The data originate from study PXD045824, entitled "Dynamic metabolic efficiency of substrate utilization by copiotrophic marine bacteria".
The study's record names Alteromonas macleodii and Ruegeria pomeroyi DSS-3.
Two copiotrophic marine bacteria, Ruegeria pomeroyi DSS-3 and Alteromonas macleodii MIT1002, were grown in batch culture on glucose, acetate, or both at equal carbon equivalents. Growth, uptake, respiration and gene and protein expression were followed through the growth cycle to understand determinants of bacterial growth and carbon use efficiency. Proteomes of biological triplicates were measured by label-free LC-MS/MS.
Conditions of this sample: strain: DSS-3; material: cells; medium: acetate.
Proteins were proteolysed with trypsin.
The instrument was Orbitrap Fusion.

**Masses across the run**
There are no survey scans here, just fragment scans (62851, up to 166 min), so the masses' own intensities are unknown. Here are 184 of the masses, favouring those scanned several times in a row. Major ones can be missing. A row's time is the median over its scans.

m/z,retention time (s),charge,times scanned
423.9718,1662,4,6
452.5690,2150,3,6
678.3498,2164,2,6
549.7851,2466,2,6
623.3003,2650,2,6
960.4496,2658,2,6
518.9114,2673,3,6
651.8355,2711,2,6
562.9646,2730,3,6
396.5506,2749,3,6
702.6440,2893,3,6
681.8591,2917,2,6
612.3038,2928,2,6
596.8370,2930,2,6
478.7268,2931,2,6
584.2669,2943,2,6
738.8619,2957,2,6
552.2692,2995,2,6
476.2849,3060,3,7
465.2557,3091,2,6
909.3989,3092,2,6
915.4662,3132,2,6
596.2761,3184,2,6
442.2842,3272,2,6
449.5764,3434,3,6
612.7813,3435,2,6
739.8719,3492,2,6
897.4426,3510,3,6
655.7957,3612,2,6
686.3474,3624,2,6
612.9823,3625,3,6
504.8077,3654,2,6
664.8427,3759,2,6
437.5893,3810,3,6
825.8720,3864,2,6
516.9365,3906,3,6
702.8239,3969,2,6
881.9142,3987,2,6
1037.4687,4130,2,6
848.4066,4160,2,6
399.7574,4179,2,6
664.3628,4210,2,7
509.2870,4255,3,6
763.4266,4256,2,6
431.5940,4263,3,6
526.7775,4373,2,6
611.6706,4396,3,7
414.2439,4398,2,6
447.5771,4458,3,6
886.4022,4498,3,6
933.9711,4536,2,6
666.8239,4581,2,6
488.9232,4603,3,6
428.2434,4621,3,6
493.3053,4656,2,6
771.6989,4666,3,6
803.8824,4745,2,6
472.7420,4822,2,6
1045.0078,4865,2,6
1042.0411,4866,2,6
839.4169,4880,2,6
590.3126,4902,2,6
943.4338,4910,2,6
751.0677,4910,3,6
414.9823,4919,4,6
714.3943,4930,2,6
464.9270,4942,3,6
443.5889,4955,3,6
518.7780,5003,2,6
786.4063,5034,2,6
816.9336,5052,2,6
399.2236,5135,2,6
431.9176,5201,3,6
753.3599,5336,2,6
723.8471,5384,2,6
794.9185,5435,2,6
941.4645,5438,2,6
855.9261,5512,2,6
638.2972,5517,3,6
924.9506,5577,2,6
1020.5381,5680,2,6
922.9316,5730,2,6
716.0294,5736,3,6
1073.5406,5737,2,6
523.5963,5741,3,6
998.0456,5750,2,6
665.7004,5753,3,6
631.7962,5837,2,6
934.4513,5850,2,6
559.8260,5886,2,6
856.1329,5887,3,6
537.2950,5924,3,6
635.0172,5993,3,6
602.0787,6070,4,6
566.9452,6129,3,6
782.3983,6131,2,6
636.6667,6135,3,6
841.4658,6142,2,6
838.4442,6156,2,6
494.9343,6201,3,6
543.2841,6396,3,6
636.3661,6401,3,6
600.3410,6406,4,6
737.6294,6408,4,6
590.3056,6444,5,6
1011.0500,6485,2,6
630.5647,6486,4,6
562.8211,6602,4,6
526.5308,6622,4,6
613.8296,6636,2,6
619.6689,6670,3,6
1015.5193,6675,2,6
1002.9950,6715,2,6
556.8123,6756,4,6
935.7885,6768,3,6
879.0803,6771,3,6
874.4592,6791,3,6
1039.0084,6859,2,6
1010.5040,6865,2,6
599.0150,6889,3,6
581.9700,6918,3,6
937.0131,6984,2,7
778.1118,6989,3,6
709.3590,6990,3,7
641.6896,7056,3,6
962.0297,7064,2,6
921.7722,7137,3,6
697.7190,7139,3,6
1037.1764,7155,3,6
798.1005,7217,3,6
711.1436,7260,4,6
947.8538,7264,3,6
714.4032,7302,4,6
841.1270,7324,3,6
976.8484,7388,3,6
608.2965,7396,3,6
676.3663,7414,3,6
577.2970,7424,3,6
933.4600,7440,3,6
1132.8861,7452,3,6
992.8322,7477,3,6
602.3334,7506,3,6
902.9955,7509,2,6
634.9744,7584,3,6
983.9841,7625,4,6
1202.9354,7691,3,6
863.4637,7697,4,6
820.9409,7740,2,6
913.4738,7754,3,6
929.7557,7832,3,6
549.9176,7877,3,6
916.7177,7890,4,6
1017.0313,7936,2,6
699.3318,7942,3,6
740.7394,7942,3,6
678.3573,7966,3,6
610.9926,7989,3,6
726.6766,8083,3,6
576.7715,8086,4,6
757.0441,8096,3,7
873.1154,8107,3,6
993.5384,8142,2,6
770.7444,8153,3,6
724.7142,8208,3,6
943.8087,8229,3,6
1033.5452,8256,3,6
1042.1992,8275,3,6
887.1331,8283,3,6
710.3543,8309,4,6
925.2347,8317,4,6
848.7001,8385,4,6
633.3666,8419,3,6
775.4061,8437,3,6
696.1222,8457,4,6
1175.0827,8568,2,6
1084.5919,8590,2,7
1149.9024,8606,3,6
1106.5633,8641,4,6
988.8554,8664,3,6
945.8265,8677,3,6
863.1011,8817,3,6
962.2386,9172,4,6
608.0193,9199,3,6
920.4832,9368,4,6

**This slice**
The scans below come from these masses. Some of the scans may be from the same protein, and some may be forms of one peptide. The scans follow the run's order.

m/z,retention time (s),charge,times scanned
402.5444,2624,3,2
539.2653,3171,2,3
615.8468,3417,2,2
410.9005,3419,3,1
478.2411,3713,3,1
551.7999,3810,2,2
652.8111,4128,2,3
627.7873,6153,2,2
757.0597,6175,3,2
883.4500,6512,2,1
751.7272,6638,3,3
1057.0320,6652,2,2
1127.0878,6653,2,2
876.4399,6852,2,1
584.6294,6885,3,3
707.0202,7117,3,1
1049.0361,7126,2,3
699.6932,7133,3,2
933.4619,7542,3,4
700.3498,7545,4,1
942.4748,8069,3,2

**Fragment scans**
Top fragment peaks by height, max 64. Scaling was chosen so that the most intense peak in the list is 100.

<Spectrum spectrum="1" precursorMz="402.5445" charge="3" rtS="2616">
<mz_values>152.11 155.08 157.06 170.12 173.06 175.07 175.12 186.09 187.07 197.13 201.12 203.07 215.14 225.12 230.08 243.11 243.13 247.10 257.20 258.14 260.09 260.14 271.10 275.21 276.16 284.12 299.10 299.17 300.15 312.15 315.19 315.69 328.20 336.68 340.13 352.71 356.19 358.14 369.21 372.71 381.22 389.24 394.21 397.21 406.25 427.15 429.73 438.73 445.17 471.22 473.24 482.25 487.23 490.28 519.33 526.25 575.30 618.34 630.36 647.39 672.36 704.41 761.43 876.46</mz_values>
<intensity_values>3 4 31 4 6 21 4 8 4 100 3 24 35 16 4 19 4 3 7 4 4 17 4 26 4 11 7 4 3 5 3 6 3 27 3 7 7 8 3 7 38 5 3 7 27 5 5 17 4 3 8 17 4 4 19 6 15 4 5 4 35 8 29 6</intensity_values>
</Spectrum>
Peak annotations: a2 = 215.14; b2-H2O = 225.12; internal-DGG = 230.08; internal-GGQ = 243.11; b2 = 243.13; y2-H2O = 257.20; internal-SDG = 260.09; y2 = 275.21; internal-GQI = 299.17; b3-H2O = 312.15; y5-NH3^2 = 315.69; y6^2 = 352.71; internal-GGQI = 356.19; internal-DGGQ = 358.14; y7-NH3^2 = 372.71; y7^2 = 381.22; y3 = 406.25; y8-H2O^2 = 429.73; y8^2 = 438.73; y9-H2O^2 = 473.24; y9^2 = 482.25; y4 = 519.33; y5-NH3 = 630.36; y5 = 647.39; y6 = 704.41; y7 = 761.43; y8 = 876.46
Likeliest peptide: ELSDGGQIMKK - 0.99

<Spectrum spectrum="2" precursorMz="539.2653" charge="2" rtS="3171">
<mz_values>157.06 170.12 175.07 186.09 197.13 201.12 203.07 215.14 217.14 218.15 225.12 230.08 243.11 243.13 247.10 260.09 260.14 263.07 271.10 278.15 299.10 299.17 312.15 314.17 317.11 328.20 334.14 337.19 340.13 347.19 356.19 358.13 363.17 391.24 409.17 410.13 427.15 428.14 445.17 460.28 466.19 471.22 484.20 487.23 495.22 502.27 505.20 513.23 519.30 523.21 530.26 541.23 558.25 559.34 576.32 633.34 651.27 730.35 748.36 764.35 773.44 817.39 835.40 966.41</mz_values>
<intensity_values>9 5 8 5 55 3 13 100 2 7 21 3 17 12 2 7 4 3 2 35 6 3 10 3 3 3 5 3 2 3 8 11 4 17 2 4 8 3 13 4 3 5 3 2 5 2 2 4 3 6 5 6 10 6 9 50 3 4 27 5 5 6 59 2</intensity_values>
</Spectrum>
Against scan 1, the neutral mass is about 128.10 Da lighter. Shared peaks include scan 1's b2. Shifted by that mass: scan 1's y3 to 278.15 (y2 here), y4 to 391.24 (y3 here), y5 to 519.30 (y4 here), y6 to 576.32 (y5 here), y7 to 633.34 (y6 here).
Peak annotations: internal-SD-CO = 175.07; internal-GQ = 186.09; internal-LS = 201.12; internal-SD = 203.07; a2 = 215.14; b2-H2O = 225.12; internal-DGG = 230.08; internal-GGQ = 243.11; b2 = 243.13; internal-SDG = 260.09; y2-H2O = 260.14; y2 = 278.15; internal-GQI = 299.17; b3-H2O = 312.15; internal-SDGG = 317.11; internal-GGQI = 356.19; internal-DGGQ = 358.13; y3 = 391.24; b5-H2O = 484.20; y4-NH3 = 502.27; y4 = 519.30; parent-H2O^2 = 530.26; b6-H2O = 541.23; y5 = 576.32; y6 = 633.34; y7-H2O = 730.35; y7 = 748.36; y8-H2O = 817.39; y8 = 835.40
Likeliest peptide: ELSDGGQIMK - 0.99
Probable co-eluting peptide: GTM[Oxidation]DVVLEAK (2+, m/z 539.78): y2 = 218.15; y3 = 347.19; y4 = 460.28; y5 = 559.34; y7 = 773.44

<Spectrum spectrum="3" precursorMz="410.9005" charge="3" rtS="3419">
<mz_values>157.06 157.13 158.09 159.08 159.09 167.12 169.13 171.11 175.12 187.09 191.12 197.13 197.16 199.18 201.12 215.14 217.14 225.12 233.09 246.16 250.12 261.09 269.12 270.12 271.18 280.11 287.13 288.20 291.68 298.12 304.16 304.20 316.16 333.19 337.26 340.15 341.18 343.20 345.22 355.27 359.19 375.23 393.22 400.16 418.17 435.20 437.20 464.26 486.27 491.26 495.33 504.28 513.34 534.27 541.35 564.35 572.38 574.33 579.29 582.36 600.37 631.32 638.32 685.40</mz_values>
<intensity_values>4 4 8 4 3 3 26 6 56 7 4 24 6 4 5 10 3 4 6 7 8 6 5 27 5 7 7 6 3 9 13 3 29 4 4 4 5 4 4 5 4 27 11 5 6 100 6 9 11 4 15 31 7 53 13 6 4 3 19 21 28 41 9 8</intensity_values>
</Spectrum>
Peak annotations: y1-NH3 = 158.09; internal-GT = 159.08; b3-H2O^2 = 169.13; internal-IG = 171.11; y1 = 175.12; internal-PV = 197.13; internal-ME-CO = 233.09; internal-ME = 261.09; y2-NH3 = 287.13; b6-H2O^2 = 291.68; y2 = 304.16; y5^2 = 316.16; b3-H2O = 337.26; b3 = 355.27; internal-IGTS = 359.19; y3-NH3 = 418.17; y3 = 435.20; b5-H2O = 495.33; b5 = 513.34; y4 = 534.27; a6 = 572.38; b6-H2O = 582.36; b6 = 600.37; y5 = 631.32
Likeliest peptide: KLIGTSPVMER - 0.99

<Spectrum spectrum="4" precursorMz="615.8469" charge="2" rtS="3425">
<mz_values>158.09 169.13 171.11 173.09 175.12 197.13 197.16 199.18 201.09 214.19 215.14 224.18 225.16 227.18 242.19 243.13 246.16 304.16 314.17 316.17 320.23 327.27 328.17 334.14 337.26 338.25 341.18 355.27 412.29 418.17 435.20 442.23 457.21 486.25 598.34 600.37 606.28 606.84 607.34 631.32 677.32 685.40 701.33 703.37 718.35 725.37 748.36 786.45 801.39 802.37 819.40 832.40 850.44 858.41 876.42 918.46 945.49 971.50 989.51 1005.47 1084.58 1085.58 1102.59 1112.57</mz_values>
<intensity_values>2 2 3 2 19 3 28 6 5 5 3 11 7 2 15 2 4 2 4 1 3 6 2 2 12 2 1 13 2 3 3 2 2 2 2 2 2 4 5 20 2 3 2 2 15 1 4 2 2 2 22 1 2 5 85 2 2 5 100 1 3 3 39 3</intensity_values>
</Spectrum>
Same neutral mass as scan 3, at another charge and at about the same time. Recurring here: scan 3's b3, b6, y1, y2, y3, y5 and y5^2.
Peak annotations: y1-NH3 = 158.09; internal-PV-CO = 169.13; internal-IG = 171.11; y1 = 175.12; internal-PV = 197.13; internal-LI-CO = 199.18; a2 = 214.19; b2-H2O = 224.18; b2-NH3 = 225.16; internal-LI = 227.18; b2 = 242.19; y2 = 304.16; y5^2 = 316.17; a3 = 327.27; internal-PVM = 328.17; b3-H2O = 337.26; b3 = 355.27; b4 = 412.29; y3-NH3 = 418.17; y3 = 435.20; internal-PVME = 457.21; y9-H2O^2 = 486.25; b6 = 600.37; parent-H2O^2 = 606.84; parent-H2O^2 isotope = 607.34; y5 = 631.32; y6-NH3 = 701.33; y6 = 718.35; y7-H2O = 801.39; y7 = 819.40; y8-H2O = 858.41; y8 = 876.42; y9-H2O = 971.50; y9 = 989.51; y10-H2O = 1084.58; y10-H2O isotope = 1085.58; y10 = 1102.59
Likeliest peptide: KLIGTSPVMER - 0.99

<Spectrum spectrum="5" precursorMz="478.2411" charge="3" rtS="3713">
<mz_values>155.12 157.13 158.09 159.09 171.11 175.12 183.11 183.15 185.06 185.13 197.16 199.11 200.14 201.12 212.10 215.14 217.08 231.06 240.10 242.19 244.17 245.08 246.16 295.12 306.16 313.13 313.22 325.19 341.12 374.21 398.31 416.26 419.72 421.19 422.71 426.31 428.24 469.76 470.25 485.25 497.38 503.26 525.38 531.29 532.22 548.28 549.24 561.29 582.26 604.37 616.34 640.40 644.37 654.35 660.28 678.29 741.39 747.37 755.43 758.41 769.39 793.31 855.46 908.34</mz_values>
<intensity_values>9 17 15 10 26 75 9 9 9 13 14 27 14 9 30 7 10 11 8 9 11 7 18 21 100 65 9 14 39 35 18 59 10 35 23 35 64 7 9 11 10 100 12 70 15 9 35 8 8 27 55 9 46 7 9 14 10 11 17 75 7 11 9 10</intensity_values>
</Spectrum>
Peak annotations: y1-NH3 = 158.09; y1 = 175.12; b2 = 242.19; y2 = 306.16; b3 = 313.22; a4 = 398.31; y3 = 421.19; b4 = 426.31; a5 = 497.38; b5 = 525.38; y4-NH3 = 532.22; y4 = 549.24; b6 = 640.40; y5-H2O = 660.28; y5 = 678.29; b7 = 755.43; y6 = 793.31; y7 = 908.34
Likeliest peptide: KIAIVDDEQDMR - 0.99

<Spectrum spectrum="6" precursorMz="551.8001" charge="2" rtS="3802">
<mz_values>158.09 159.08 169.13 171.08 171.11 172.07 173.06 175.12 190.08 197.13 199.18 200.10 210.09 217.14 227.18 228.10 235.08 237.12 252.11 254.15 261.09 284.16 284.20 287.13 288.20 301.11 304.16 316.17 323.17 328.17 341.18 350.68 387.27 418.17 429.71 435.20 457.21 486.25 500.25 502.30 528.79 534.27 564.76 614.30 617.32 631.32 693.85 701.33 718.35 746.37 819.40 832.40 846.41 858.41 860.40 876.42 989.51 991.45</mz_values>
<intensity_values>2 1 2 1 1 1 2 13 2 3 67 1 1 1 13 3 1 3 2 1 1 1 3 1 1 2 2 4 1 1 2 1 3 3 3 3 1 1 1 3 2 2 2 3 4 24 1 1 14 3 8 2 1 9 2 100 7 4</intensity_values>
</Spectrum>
Against scan 4, this peptide measures about 128.09 Da lighter. Shared peaks include scan 4's y2, y3, y5, y5^2, y6, y7, y8 and y9. Moved by the same mass: that scan's b3 to 227.18 (b2 here), b4 to 284.20 (b3 here).
Peak annotations: y1-NH3 = 158.09; internal-GT = 159.08; internal-PV-CO = 169.13; internal-IG = 171.11; y1 = 175.12; internal-PV = 197.13; a2 = 199.18; b2 = 227.18; internal-ME = 261.09; internal-SPV = 284.16; b3 = 284.20; y2-NH3 = 287.13; y2 = 304.16; y5^2 = 316.17; internal-PVM = 328.17; y6-H2O^2 = 350.68; y3-NH3 = 418.17; y8-H2O^2 = 429.71; y3 = 435.20; internal-PVME = 457.21; y9-H2O^2 = 486.25; y4 = 534.27; y5-NH3 = 614.30; y5 = 631.32; y6-NH3 = 701.33; y6 = 718.35; y7 = 819.40; y8-H2O = 858.41; y8 = 876.42; y9 = 989.51
Likeliest peptide: LIGTSPVMER - 0.99

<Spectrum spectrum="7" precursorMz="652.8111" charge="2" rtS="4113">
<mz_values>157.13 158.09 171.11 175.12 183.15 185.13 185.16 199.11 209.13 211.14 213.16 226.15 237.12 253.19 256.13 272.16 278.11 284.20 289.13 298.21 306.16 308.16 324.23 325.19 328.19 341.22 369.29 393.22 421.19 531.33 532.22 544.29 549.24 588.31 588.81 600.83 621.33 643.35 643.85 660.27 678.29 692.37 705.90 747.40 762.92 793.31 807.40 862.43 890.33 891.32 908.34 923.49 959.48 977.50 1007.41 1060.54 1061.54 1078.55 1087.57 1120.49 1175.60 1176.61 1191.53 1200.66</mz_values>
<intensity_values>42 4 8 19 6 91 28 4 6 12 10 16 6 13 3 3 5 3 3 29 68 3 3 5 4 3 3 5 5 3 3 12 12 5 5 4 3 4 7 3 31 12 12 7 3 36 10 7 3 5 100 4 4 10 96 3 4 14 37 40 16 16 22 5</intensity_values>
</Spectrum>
Compared with scan 5, this peptide measures about 128.09 Da lighter. The peaks in common include scan 5's y1, y2, y3, y4, y5, y6 and y7. Moved by the same mass: scan 5's b3 to 185.13 (b2 here), b4 to 298.21 (b3 here).
Peak annotations: a2 = 157.13; y1-NH3 = 158.09; y1 = 175.12; b2 = 185.13; internal-IV-CO = 185.16; internal-IV = 213.16; internal-AIV = 284.20; y2-NH3 = 289.13; b3 = 298.21; y2 = 306.16; internal-IVD = 328.19; y3 = 421.19; y4-NH3 = 532.22; y4 = 549.24; y5-H2O = 660.27; y5 = 678.29; y6 = 793.31; y7-H2O = 890.33; y7-NH3 = 891.32; y7 = 908.34; y8 = 1007.41; y9 = 1120.49; y10 = 1191.53
Likeliest peptide: IAIVDDEQDMR - 0.99

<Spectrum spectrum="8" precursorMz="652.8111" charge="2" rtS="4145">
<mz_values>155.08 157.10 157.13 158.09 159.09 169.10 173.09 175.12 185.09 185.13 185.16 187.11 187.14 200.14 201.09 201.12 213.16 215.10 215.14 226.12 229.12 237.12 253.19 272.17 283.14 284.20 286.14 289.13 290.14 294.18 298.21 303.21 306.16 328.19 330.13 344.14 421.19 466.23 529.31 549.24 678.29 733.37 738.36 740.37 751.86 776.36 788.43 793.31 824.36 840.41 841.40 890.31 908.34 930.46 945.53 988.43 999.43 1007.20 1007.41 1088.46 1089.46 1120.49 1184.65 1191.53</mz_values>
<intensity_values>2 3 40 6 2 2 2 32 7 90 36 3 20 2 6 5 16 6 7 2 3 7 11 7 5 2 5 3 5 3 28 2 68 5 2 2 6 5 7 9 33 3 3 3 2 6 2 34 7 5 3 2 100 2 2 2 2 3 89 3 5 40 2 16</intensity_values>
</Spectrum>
The same precursor as scan 7. Shared peaks include that scan's y3, y4, y5, y6, y7, y8, y9 and y10.
Peak annotations: a2 = 157.13; y1-NH3 = 158.09; y1 = 175.12; b2 = 185.13; internal-IV-CO = 185.16; internal-VD-CO = 187.11; internal-IV = 213.16; internal-VD = 215.10; internal-AIV = 284.20; y2-NH3 = 289.13; b3 = 298.21; y2 = 306.16; internal-IVD = 328.19; internal-VDD = 330.13; y3 = 421.19; y4 = 549.24; y5 = 678.29; b7-H2O = 738.36; y6 = 793.31; y7 = 908.34; y8 = 1007.41; y9 = 1120.49; y10 = 1191.53
Likeliest peptide: IAIVDDEQDMR - 0.99

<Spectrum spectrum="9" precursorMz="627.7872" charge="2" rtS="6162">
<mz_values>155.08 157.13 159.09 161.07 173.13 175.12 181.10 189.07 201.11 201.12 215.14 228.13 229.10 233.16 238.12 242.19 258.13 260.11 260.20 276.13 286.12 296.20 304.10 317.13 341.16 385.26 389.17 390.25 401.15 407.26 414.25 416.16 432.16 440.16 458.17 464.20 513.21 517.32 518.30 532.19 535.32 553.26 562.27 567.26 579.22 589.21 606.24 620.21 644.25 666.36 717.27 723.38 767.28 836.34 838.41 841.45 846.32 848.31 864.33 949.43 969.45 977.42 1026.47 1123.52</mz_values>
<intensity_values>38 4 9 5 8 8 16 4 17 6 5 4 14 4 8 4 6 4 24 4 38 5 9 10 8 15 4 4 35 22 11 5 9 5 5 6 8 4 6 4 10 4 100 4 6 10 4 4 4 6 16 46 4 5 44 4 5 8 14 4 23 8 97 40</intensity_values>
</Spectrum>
Peak annotations: internal-PG = 155.08; internal-GM-CO = 161.07; internal-GM = 189.07; a2 = 201.11; b2 = 229.10; y2-H2O = 242.19; a3 = 258.13; internal-MQ = 260.11; y2 = 260.20; internal-QF = 276.13; b3 = 286.12; internal-GMD = 304.10; internal-GMQ = 317.13; internal-PGMD = 401.15; y3 = 407.26; internal-DGMQ = 432.16; internal-PGMDG = 458.17; internal-GMQF = 464.20; y4-H2O = 517.32; y4-NH3 = 518.30; b5 = 532.19; y4 = 535.32; y10-H2O^2 = 553.26; y10^2 = 562.27; b6 = 589.21; y5 = 666.36; y6 = 723.38; y7 = 838.41; b8 = 848.31; y8 = 969.45; y9 = 1026.47; y10 = 1123.52
Likeliest peptide: MPGMDGMQFLK - 0.99

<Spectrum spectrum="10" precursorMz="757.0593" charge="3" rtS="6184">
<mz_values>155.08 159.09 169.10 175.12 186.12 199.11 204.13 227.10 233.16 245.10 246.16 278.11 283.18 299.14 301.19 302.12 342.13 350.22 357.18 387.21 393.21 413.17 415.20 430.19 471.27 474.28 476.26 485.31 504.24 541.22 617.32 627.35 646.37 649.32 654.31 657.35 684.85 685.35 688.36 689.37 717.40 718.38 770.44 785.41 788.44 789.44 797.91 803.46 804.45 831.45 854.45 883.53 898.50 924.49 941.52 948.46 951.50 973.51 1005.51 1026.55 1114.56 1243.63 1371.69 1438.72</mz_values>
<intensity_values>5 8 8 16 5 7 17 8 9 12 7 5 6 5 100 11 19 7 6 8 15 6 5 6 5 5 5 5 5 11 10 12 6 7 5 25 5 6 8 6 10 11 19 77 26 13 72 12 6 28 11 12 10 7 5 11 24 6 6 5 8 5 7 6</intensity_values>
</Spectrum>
Peak annotations: y1 = 175.12; y2 = 246.16; internal-GPM[Oxidation] = 302.12; internal-PED = 342.13; y7^2 = 393.21; internal-PEDA = 413.17; internal-GPM[Oxidation]I = 415.20; b4 = 474.28; y4 = 504.24; internal-PEDAQ = 541.22; y5 = 617.32; internal-PEDAQL = 654.31; y6 = 688.36; b6 = 718.38; y7 = 785.41; a7 = 803.46; b7 = 831.45; y8 = 898.50; y9 = 1026.55; b12 = 1371.69; y13 = 1438.72
Likeliest peptide: RLFGPM[Oxidation]IPEDAQLPAIEEAR - 0.99

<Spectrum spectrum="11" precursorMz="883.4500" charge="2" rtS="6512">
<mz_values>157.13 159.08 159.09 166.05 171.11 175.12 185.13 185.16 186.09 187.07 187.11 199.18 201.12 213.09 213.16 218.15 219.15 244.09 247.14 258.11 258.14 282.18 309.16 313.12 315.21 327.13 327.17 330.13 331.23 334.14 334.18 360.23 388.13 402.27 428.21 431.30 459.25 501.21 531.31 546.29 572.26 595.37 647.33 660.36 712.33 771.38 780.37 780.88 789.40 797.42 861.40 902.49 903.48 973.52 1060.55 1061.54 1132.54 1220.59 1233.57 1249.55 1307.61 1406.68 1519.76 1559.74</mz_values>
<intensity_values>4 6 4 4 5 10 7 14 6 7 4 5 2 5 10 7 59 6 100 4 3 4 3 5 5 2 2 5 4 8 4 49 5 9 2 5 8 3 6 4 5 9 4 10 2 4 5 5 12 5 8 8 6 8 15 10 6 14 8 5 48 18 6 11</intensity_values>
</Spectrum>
Peak annotations: internal-AL-CO = 157.13; internal-SA = 159.08; internal-AL = 185.13; internal-VL-CO = 185.16; internal-VS = 187.11; y2-NH3 = 201.12; internal-VL = 213.16; y2 = 218.15; a2 = 219.15; b2 = 247.14; internal-EEA = 330.13; y3 = 331.23; b3 = 360.23; y4 = 402.27; y5 = 531.31; y6 = 660.36; y7-H2O = 771.38; y7 = 789.40; y8 = 902.49; y9 = 973.52; y10 = 1060.55; y11 = 1220.59; y12 = 1307.61; y13 = 1406.68; y14 = 1519.76
Likeliest peptide: FVLVSC[Carbamidomethyl]SALEEEALAK - 0.90

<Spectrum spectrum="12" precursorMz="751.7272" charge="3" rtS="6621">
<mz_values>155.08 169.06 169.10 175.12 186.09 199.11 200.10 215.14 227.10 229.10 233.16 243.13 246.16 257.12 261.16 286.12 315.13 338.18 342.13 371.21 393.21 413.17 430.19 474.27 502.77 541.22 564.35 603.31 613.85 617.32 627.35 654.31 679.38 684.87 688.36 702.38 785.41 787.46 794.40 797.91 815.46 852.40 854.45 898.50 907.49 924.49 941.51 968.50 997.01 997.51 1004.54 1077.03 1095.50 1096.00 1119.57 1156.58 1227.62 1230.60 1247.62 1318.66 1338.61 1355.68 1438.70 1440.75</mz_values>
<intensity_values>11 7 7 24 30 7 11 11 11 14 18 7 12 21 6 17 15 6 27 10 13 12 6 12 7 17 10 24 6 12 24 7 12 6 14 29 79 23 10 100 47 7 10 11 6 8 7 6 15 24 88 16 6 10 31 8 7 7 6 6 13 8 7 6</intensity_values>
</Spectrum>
Relative to scan 10, the neutral mass is about 16.00 Da lighter. Shared peaks include that scan's y1, y2, y5, y6, y7, y7^2, y8 and y13. Moved by the same mass: scan 10's b6 to 702.38, b7 to 815.46, b12 to 1355.68.
Peak annotations: y1 = 175.12; y2 = 246.16; internal-GPM = 286.12; internal-DAQ = 315.13; internal-PED = 342.13; y7^2 = 393.21; internal-PEDA = 413.17; internal-PEDAQ = 541.22; y5 = 617.32; internal-PEDAQL = 654.31; y6 = 688.36; b6 = 702.38; y7 = 785.41; a7 = 787.46; b7 = 815.46; y8 = 898.50; b10 = 1156.58; b11 = 1227.62; b12 = 1355.68; y13 = 1438.70
Likeliest peptide: RLFGPMIPEDAQLPAIEEAR - 0.99

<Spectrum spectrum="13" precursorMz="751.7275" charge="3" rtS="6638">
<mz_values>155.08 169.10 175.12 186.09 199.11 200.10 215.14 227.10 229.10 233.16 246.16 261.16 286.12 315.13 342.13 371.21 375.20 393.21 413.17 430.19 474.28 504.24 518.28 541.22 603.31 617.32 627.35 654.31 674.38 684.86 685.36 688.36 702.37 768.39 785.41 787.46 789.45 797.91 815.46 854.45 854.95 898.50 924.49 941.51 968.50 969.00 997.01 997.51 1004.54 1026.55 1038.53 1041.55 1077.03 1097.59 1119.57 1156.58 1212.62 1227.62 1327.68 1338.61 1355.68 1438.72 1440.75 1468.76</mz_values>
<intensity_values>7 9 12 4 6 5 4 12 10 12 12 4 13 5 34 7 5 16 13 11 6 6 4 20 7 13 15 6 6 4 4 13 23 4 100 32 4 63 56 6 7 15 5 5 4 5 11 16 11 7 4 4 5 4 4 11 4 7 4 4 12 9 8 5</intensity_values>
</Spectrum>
Same precursor as scan 12 and at about the same time. The peaks in common include that scan's y1, y2, y5, y6, y7, y7^2, y8 and y13.
Peak annotations: internal-GP = 155.08; internal-PA = 169.10; y1 = 175.12; internal-PE-CO = 199.11; internal-AQ = 200.10; internal-PE = 227.10; internal-PM = 229.10; internal-LF-CO = 233.16; y2 = 246.16; internal-LF = 261.16; internal-GPM = 286.12; internal-DAQ = 315.13; internal-PED = 342.13; y3 = 375.20; y7^2 = 393.21; internal-PEDA = 413.17; b4 = 474.28; y4 = 504.24; internal-PEDAQ = 541.22; y5 = 617.32; internal-PEDAQL = 654.31; a6 = 674.38; y6 = 688.36; b6 = 702.37; y7-NH3 = 768.39; y7 = 785.41; a7 = 787.46; b7 = 815.46; y8 = 898.50; y9 = 1026.55; b9 = 1041.55; y10 = 1097.59; b10 = 1156.58; y11 = 1212.62; b11 = 1227.62; a12 = 1327.68; b12 = 1355.68; y13 = 1438.72; b13 = 1468.76
Likeliest peptide: RLFGPMIPEDAQLPAIEEAR - 0.99

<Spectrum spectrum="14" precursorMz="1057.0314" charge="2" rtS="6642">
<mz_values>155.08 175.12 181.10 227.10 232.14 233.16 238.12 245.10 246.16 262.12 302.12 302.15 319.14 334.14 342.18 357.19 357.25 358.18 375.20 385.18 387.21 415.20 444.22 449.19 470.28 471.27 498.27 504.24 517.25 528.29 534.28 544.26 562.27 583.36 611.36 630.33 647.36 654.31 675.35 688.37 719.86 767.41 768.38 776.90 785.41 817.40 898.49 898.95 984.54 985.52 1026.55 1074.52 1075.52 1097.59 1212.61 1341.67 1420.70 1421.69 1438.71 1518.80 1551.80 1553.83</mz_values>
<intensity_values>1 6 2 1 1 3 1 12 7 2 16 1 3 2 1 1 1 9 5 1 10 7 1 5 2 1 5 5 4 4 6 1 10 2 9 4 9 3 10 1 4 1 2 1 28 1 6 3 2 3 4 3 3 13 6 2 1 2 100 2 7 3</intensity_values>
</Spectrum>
Relative to scan 10, the neutral mass is about 156.11 Da lighter. The peaks in common include scan 10's y1, y2, y4, y6, y7, y8, y9 and y13. Shifted by that mass: scan 10's b6 to 562.27 (b5 here), b7 to 675.35 (b6 here).
Peak annotations: internal-GP = 155.08; y1 = 175.12; internal-PE = 227.10; a2 = 233.16; internal-PM[Oxidation] = 245.10; y2 = 246.16; internal-GPM[Oxidation] = 302.12; internal-FGP = 302.15; y3-H2O = 357.19; internal-PM[Oxidation]I = 358.18; y3 = 375.20; internal-GPM[Oxidation]I = 415.20; internal-FGPM[Oxidation] = 449.19; b5-CH4SO = 498.27; y4 = 504.24; a5 = 534.28; b5-H2O = 544.26; b5 = 562.27; b6-CH4SO = 611.36; a6 = 647.36; internal-PEDAQL = 654.31; b6 = 675.35; y6 = 688.37; y13^2 = 719.86; y7-H2O = 767.41; y7-NH3 = 768.38; y7 = 785.41; y8 = 898.49; y9 = 1026.55; y10 = 1097.59; y11 = 1212.61; y12 = 1341.67; y13-H2O = 1420.70; y13-NH3 = 1421.69; y13 = 1438.71; y14 = 1551.80
Likeliest peptide: LFGPM[Oxidation]IPEDAQLPAIEEAR - 0.99

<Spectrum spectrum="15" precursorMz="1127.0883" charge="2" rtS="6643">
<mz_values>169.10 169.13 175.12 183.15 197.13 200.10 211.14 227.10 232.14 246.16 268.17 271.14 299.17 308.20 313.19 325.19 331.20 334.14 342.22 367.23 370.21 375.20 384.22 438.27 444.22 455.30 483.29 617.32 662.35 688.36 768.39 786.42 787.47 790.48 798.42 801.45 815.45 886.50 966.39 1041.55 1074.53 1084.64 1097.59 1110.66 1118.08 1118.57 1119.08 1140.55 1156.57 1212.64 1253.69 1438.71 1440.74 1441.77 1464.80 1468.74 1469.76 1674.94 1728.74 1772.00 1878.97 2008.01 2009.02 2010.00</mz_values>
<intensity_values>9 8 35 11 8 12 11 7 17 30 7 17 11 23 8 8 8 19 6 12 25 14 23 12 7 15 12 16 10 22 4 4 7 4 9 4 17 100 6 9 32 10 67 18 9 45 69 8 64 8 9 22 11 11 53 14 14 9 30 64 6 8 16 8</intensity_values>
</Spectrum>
Same neutral mass as scan 13, at another charge and at about the same time. Recurring here: that scan's b13, y1, y2, y3, y5, y6, y10 and y13.
Peak annotations: y1 = 175.12; y2 = 246.16; internal-AQL = 313.19; y3 = 375.20; y5 = 617.32; y6 = 688.36; y7-NH3 = 768.39; a7 = 787.47; b7-NH3 = 798.42; b7 = 815.45; b9 = 1041.55; y10 = 1097.59; parent-H2O^2 = 1118.08; parent-NH3^2 = 1118.57; parent-NH3^2 isotope = 1119.08; b10 = 1156.57; y13 = 1438.71; b13 = 1468.74; b17 = 1878.97; b18 = 2008.01; b18 isotope = 2009.02
Likeliest peptide: RLFGPMIPEDAQLPAIEEAR - 0.90

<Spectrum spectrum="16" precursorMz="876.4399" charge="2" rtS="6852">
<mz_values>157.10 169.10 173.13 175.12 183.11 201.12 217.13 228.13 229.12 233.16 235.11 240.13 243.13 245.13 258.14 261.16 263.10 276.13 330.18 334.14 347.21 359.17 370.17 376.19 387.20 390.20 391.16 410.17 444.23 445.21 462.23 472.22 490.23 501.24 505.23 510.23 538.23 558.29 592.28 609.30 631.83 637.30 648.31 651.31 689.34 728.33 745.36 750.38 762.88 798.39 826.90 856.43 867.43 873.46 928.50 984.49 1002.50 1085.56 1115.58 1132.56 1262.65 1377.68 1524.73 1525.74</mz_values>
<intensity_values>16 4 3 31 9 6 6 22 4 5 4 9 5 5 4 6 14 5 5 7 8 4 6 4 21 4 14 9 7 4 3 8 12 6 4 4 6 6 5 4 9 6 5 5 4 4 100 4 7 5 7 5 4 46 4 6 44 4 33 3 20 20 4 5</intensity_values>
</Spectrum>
Peak annotations: b2 = 157.10; y1 = 175.12; internal-PF-CO = 217.13; b3 = 228.13; internal-FL-CO = 233.16; internal-FD-CO = 235.11; internal-EK-H2O = 240.13; internal-LE = 243.13; internal-PF = 245.13; internal-EK = 258.14; internal-FL = 261.16; internal-FD = 263.10; internal-GAF = 276.13; internal-AFD = 334.14; internal-PFN = 359.17; y3-NH3 = 370.17; internal-DFL = 376.19; y3 = 387.20; internal-FLE = 390.20; internal-GAFD = 391.16; internal-FDF = 410.17; a5 = 462.23; b5-H2O = 472.22; b5 = 490.23; y4 = 501.24; y9^2 = 558.29; a6 = 609.30; y10^2 = 631.83; b6 = 637.30; y5 = 648.31; y11^2 = 689.34; y6-NH3 = 728.33; y6 = 745.36; b7 = 750.38; y12^2 = 762.88; y13^2 = 798.39; y14^2 = 826.90; y7-NH3 = 856.43; parent-H2O^2 = 867.43; y7 = 873.46; y8-H2O = 984.49; y8 = 1002.50; y9 = 1115.58; y10 = 1262.65; y11 = 1377.68; y12 = 1524.73; y12 isotope = 1525.74
Likeliest peptide: VGAFDFLEKPFNPDR - 0.99

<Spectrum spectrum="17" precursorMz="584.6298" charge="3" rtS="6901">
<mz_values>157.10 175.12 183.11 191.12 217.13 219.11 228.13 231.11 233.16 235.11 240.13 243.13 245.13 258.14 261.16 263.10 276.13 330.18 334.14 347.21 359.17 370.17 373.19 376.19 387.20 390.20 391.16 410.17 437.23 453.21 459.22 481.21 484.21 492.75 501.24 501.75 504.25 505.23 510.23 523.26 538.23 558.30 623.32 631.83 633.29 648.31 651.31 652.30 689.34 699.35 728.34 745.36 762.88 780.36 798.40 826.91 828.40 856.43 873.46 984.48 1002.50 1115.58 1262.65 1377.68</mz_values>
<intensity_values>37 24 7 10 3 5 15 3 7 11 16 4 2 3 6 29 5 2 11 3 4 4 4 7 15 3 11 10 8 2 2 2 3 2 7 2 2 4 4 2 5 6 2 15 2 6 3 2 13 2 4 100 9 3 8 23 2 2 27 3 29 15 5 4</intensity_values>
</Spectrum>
Same neutral mass as scan 16, in a different charge state. Recurring here: scan 16's y9^2, y10, y10^2, y11, y11^2, y12^2, y13^2 and y14^2.
Peak annotations: b2 = 157.10; y1 = 175.12; internal-AF-CO = 191.12; internal-PF-CO = 217.13; internal-AF = 219.11; b3 = 228.13; internal-FL-CO = 233.16; internal-FD-CO = 235.11; internal-EK-H2O = 240.13; internal-LE = 243.13; internal-PF = 245.13; internal-EK = 258.14; internal-FL = 261.16; internal-FD = 263.10; internal-GAF = 276.13; internal-AFD = 334.14; internal-PFN = 359.17; y3-NH3 = 370.17; y6^2 = 373.19; internal-DFL = 376.19; y3 = 387.20; internal-FLE = 390.20; internal-GAFD = 391.16; internal-FDF = 410.17; y7^2 = 437.23; internal-AFDF = 481.21; y4-NH3 = 484.21; y8-H2O^2 = 492.75; y4 = 501.24; y8^2 = 501.75; internal-DFLE = 505.23; internal-FDFL = 523.26; y9^2 = 558.30; y10-NH3^2 = 623.32; y10^2 = 631.83; y5 = 648.31; y11^2 = 689.34; y6-NH3 = 728.34; y6 = 745.36; y12^2 = 762.88; y13^2 = 798.40; y14^2 = 826.91; y7-NH3 = 856.43; y7 = 873.46; y8-H2O = 984.48; y8 = 1002.50; y9 = 1115.58; y10 = 1262.65; y11 = 1377.68
Likeliest peptide: VGAFDFLEKPFNPDR - 0.99

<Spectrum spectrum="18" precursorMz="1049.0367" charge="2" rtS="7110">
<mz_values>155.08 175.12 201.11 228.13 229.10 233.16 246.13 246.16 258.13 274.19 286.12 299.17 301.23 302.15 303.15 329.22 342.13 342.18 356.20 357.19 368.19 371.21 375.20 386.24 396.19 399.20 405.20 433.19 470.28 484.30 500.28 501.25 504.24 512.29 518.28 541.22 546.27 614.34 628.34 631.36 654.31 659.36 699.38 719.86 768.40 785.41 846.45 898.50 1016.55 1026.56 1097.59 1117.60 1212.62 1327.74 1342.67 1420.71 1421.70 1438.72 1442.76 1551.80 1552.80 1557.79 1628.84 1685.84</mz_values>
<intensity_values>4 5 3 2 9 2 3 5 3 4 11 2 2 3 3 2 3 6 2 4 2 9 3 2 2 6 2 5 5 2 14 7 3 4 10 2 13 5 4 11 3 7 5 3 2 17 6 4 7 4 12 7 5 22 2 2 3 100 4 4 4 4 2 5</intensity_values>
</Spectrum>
Compared with scan 14, this peptide measures about 15.99 Da lighter. The peaks in common include scan 14's y7, y8, y9, y10, y11, y13, y13^2 and y14. Shifted by that mass: that scan's b5 to 546.27, b6 to 659.36.
Peak annotations: internal-GP = 155.08; y1 = 175.12; internal-PM-CO = 201.11; internal-PM = 229.10; a2 = 233.16; y2 = 246.16; internal-GPM = 286.12; internal-FGP = 302.15; internal-PMI = 342.18; y3-H2O = 357.19; y3 = 375.20; internal-GPMI = 399.20; internal-FGPM = 433.19; y4 = 504.24; a5 = 518.28; b5 = 546.27; a6 = 631.36; internal-PEDAQL = 654.31; b6 = 659.36; y13^2 = 719.86; y7 = 785.41; y8 = 898.50; y9 = 1026.56; y10 = 1097.59; y11 = 1212.62; y13-H2O = 1420.71; y13-NH3 = 1421.70; y13 = 1438.72; y14 = 1551.80; y14 isotope = 1552.80
Likeliest peptide: LFGPMIPEDAQLPAIEEAR - 0.99
Probable co-eluting peptide: GGLGQGADDPLTGLFAQPEVR (2+, m/z 1049.53): b3 = 228.13; y2 = 274.19; y4 = 500.28; y5 = 628.34; y6 = 699.38; y7 = 846.45; y9 = 1016.55; y10 = 1117.60; y12 = 1327.74; y13 = 1442.76; y14 = 1557.79; y16 = 1685.84

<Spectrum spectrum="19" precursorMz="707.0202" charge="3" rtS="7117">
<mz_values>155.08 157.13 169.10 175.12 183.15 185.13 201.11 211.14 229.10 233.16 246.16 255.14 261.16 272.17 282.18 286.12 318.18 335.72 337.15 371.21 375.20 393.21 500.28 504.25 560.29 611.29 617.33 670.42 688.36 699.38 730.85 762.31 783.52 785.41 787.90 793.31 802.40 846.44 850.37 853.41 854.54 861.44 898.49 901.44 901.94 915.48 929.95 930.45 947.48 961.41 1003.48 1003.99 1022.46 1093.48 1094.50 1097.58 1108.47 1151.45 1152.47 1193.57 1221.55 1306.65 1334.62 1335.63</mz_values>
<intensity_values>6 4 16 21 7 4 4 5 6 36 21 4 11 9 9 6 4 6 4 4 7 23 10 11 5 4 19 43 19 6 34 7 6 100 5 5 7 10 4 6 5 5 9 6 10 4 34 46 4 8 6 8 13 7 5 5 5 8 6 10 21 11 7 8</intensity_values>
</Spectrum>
Relative to scan 18, the neutral mass is about 21.98 Da heavier. The peaks in common include that scan's y1, y2, y3, y4, y7, y8 and y10. Moved by the same mass, divided by the ion's charge: scan 18's y13^2 to 730.85.
Peak annotations: internal-GP = 155.08; internal-AI-CO = 157.13; internal-PA = 169.10; y1 = 175.12; internal-IP-CO = 183.15; internal-AI = 185.13; internal-PM-CO = 201.11; internal-IP = 211.14; internal-PM = 229.10; a2 = 233.16; y2 = 246.16; b2 = 261.16; internal-LPA = 282.18; internal-GPM = 286.12; b3 = 318.18; y3 = 375.20; y7^2 = 393.21; y4 = 504.25; y5 = 617.33; y6 = 688.36; y13^2 = 730.85; y7 = 785.41; y8 = 898.49; y16^2 = 901.44; y16^2 isotope = 901.94; y17^2 = 929.95; y17^2 isotope = 930.45; y18^2 = 1003.48; y18^2 isotope = 1003.99; b9 = 1022.46; y10 = 1097.58; a11 = 1193.57; b11 = 1221.55; b12 = 1334.62; b12 isotope = 1335.63
Likeliest peptide: LFGPMIPEDAQLPAIEEAR with a sodium ion in place of a proton (+21.982 Da) (unlocalised) - 0.90

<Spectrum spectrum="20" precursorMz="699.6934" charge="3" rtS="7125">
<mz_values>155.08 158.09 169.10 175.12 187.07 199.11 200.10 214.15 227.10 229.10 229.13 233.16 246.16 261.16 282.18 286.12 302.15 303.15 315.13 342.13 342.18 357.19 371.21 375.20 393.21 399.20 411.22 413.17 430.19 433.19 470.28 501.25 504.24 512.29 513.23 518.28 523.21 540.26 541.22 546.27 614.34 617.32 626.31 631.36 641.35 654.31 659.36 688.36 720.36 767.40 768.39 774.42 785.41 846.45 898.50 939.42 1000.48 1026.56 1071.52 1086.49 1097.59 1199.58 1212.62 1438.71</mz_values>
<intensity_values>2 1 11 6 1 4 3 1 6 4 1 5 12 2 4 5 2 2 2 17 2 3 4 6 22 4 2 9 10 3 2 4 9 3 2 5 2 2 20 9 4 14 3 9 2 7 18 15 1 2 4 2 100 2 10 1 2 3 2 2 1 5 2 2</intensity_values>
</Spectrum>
Same neutral mass as scan 18, at another charge and at about the same time. Shared peaks include scan 18's y3, y4, y7, y8, y9, y10, y11 and y13.
Peak annotations: internal-GP = 155.08; y1-NH3 = 158.09; internal-PA = 169.10; y1 = 175.12; internal-DA = 187.07; internal-PE-CO = 199.11; internal-AQ = 200.10; internal-PE = 227.10; internal-PM = 229.10; y2-NH3 = 229.13; a2 = 233.16; y2 = 246.16; b2 = 261.16; internal-LPA = 282.18; internal-GPM = 286.12; internal-FGP = 302.15; internal-DAQ = 315.13; internal-PED = 342.13; internal-PMI = 342.18; y3-H2O = 357.19; y3 = 375.20; y7^2 = 393.21; internal-GPMI = 399.20; internal-PAIE = 411.22; internal-PEDA = 413.17; internal-FGPM = 433.19; y4 = 504.24; a5 = 518.28; internal-PAIEE = 540.26; internal-PEDAQ = 541.22; b5 = 546.27; y5 = 617.32; a6 = 631.36; b6-H2O = 641.35; internal-PEDAQL = 654.31; b6 = 659.36; y6 = 688.36; y7-H2O = 767.40; y7-NH3 = 768.39; y7 = 785.41; y8 = 898.50; b9 = 1000.48; y9 = 1026.56; b10 = 1071.52; y10 = 1097.59; b11 = 1199.58; y11 = 1212.62; y13 = 1438.71
Likeliest peptide: LFGPMIPEDAQLPAIEEAR - 0.99

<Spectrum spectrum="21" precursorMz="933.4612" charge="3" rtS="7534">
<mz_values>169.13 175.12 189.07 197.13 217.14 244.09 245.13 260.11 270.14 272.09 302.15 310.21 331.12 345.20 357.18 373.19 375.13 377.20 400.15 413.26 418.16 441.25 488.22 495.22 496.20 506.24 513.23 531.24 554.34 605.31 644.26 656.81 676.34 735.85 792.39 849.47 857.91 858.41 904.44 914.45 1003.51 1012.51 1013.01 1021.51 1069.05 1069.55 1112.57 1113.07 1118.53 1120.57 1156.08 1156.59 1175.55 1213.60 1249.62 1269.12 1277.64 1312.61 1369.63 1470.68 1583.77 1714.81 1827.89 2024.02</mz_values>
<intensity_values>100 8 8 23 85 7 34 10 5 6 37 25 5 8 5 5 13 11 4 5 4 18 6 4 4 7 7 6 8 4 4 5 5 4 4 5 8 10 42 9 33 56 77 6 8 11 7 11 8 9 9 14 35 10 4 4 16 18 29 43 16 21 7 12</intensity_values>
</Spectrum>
Peak annotations: internal-PV-CO = 169.13; y1 = 175.12; internal-MG = 189.07; internal-PV = 197.13; a2 = 217.14; internal-GAD = 244.09; b2 = 245.13; internal-MGA = 260.11; b3 = 302.15; internal-LPV = 310.21; internal-GADS = 331.12; a4 = 345.20; b4 = 373.19; internal-MGAD = 375.13; y3 = 377.20; internal-PVIM = 441.25; b5 = 488.22; y4 = 506.24; internal-PVIMI = 554.34; y5 = 605.31; y12^2 = 656.81; y6 = 676.34; y14^2 = 735.85; y15^2 = 792.39; y16^2 = 857.91; y16^2 isotope = 858.41; y8 = 904.44; y17^2 = 914.45; y9 = 1003.51; y19^2 = 1012.51; y19^2 isotope = 1013.01; y20^2 = 1069.05; y20^2 isotope = 1069.55; y21^2 = 1112.57; y21^2 isotope = 1113.07; y10 = 1118.53; y22^2 = 1156.08; y22^2 isotope = 1156.59; y11 = 1175.55; y23^2 = 1213.60; y25^2 = 1277.64; y12 = 1312.61; y13 = 1369.63; y14 = 1470.68; y15 = 1583.77; y16 = 1714.81; y17 = 1827.89; y19 = 2024.02
Likeliest peptide: LMGADSSLPVIMITGHGDVPMAVEAMR - 0.99

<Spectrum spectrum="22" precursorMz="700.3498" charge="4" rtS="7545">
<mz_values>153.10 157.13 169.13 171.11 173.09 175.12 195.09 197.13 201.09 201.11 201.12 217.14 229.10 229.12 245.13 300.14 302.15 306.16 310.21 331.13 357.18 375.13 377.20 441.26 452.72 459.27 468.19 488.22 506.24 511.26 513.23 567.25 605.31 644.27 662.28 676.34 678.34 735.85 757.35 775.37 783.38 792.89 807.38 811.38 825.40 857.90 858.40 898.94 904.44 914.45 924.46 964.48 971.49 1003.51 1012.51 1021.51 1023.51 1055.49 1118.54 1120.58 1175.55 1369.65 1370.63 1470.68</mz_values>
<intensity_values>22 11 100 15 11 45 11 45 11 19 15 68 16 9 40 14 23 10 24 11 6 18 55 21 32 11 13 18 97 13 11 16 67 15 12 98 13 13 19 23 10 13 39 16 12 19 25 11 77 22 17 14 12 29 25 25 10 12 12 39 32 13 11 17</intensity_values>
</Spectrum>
Same neutral mass as scan 21, in a different charge state and at about the same time. Shared peaks include scan 21's y10, y11, y13, y14, y14^2, y16^2, y17^2 and y19^2.
Peak annotations: internal-PV-CO = 169.13; internal-AV = 171.11; internal-EA-CO = 173.09; y1 = 175.12; internal-GH = 195.09; internal-PV = 197.13; internal-EA = 201.09; internal-PM-CO = 201.11; internal-SL = 201.12; a2 = 217.14; internal-PM = 229.10; internal-VE = 229.12; b2 = 245.13; internal-PMA = 300.14; b3 = 302.15; y2 = 306.16; internal-LPV = 310.21; internal-GADS = 331.13; internal-MGAD = 375.13; y3 = 377.20; internal-PVIM = 441.26; y8^2 = 452.72; internal-IMIT = 459.27; b5 = 488.22; y4 = 506.24; y5 = 605.31; b7-H2O = 644.27; b7 = 662.28; y6 = 676.34; y14^2 = 735.85; b8-H2O = 757.35; b8 = 775.37; y15-H2O^2 = 783.38; y7 = 807.38; y16^2 = 857.90; y16^2 isotope = 858.40; y8 = 904.44; y17^2 = 914.45; b10 = 971.49; y9 = 1003.51; y19^2 = 1012.51; y10 = 1118.54; y11 = 1175.55; y13 = 1369.65; y14 = 1470.68
Likeliest peptide: LMGADSSLPVIMITGHGDVPMAVEAMR - 0.99

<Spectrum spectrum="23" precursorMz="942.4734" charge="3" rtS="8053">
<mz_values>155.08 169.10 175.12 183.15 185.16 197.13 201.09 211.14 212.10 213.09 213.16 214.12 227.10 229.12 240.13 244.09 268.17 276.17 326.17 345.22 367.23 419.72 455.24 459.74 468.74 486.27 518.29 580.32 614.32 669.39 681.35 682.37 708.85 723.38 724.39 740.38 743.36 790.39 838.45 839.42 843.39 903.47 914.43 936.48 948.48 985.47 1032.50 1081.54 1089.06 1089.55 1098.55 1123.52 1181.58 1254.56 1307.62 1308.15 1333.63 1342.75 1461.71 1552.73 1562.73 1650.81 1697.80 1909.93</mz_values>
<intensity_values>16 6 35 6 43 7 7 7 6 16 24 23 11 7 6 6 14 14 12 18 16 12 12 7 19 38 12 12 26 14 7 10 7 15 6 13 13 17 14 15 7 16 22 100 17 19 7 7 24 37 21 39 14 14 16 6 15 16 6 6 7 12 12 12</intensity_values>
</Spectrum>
Peak annotations: a2 = 185.16; b2 = 213.16; y4^2 = 268.17; internal-PGIV = 367.23; y4-NH3 = 518.29; y6 = 723.38; parent-H2O^3 = 936.48; y20^2 = 1089.06; y10 = 1123.52; y11 = 1254.56; y15 = 1697.80; y17 = 1909.93
Likeliest peptide: VLGSEYPGIVISDIKMPGMDGMQFLK - 0.90
Probable co-eluting peptide: AAGADAVLDYAAPDLAAAVLAANDGAPVDR (3+, m/z 942.14): y1 = 175.12; y4 = 486.27; y6 = 614.32; y8 = 843.39; y9 = 914.43; y10 = 985.47; y11 = 1098.55

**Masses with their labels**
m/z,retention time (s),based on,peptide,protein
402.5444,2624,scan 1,ELSDGGQIMKK,dctD-1
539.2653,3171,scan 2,ELSDGGQIMK,dctD-1
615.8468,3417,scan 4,KLIGTSPVMER,dctD-1
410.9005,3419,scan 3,KLIGTSPVMER,dctD-1
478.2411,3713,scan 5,KIAIVDDEQDMR,dctD-1
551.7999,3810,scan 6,LIGTSPVMER,dctD-1
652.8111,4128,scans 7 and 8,IAIVDDEQDMR,dctD-1
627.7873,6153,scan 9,MPGMDGMQFLK,dctD-1
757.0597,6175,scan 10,RLFGPM[Oxidation]IPEDAQLPAIEEAR,dctD-1
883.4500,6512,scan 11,FVLVSC[Carbamidomethyl]SALEEEALAK,dctD-1
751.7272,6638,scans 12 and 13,RLFGPMIPEDAQLPAIEEAR,dctD-1
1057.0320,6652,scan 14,LFGPM[Oxidation]IPEDAQLPAIEEAR,dctD-1
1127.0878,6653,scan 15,RLFGPMIPEDAQLPAIEEAR,dctD-1
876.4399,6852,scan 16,VGAFDFLEKPFNPDR,dctD-1
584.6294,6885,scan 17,VGAFDFLEKPFNPDR,dctD-1
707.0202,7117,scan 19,LFGPMIPEDAQLPAIEEAR with a sodium ion in place of a proton (+21.982 Da); the site is not settled,dctD-1
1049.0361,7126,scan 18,LFGPMIPEDAQLPAIEEAR,dctD-1
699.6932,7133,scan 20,LFGPMIPEDAQLPAIEEAR,dctD-1
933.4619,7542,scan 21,LMGADSSLPVIMITGHGDVPMAVEAMR,dctD-1
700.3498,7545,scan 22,LMGADSSLPVIMITGHGDVPMAVEAMR,dctD-1
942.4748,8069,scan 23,VLGSEYPGIVISDIKMPGMDGMQFLK,dctD-1

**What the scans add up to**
- Scans 1, 2, 3, 4, 5, 6, 7, 8, 9, 10, 11, 12, 13, 14, 15, 16, 17, 18, 19, 20, 21, 22 and 23: 13 peptides of C4-dicarboxylate transport transcriptional regulatory protein DctD (dctD-1, Q5LS76). These scans cover residues 6-17, 43-68, 70-111, 135-155 and 198-233 of its 444 residues.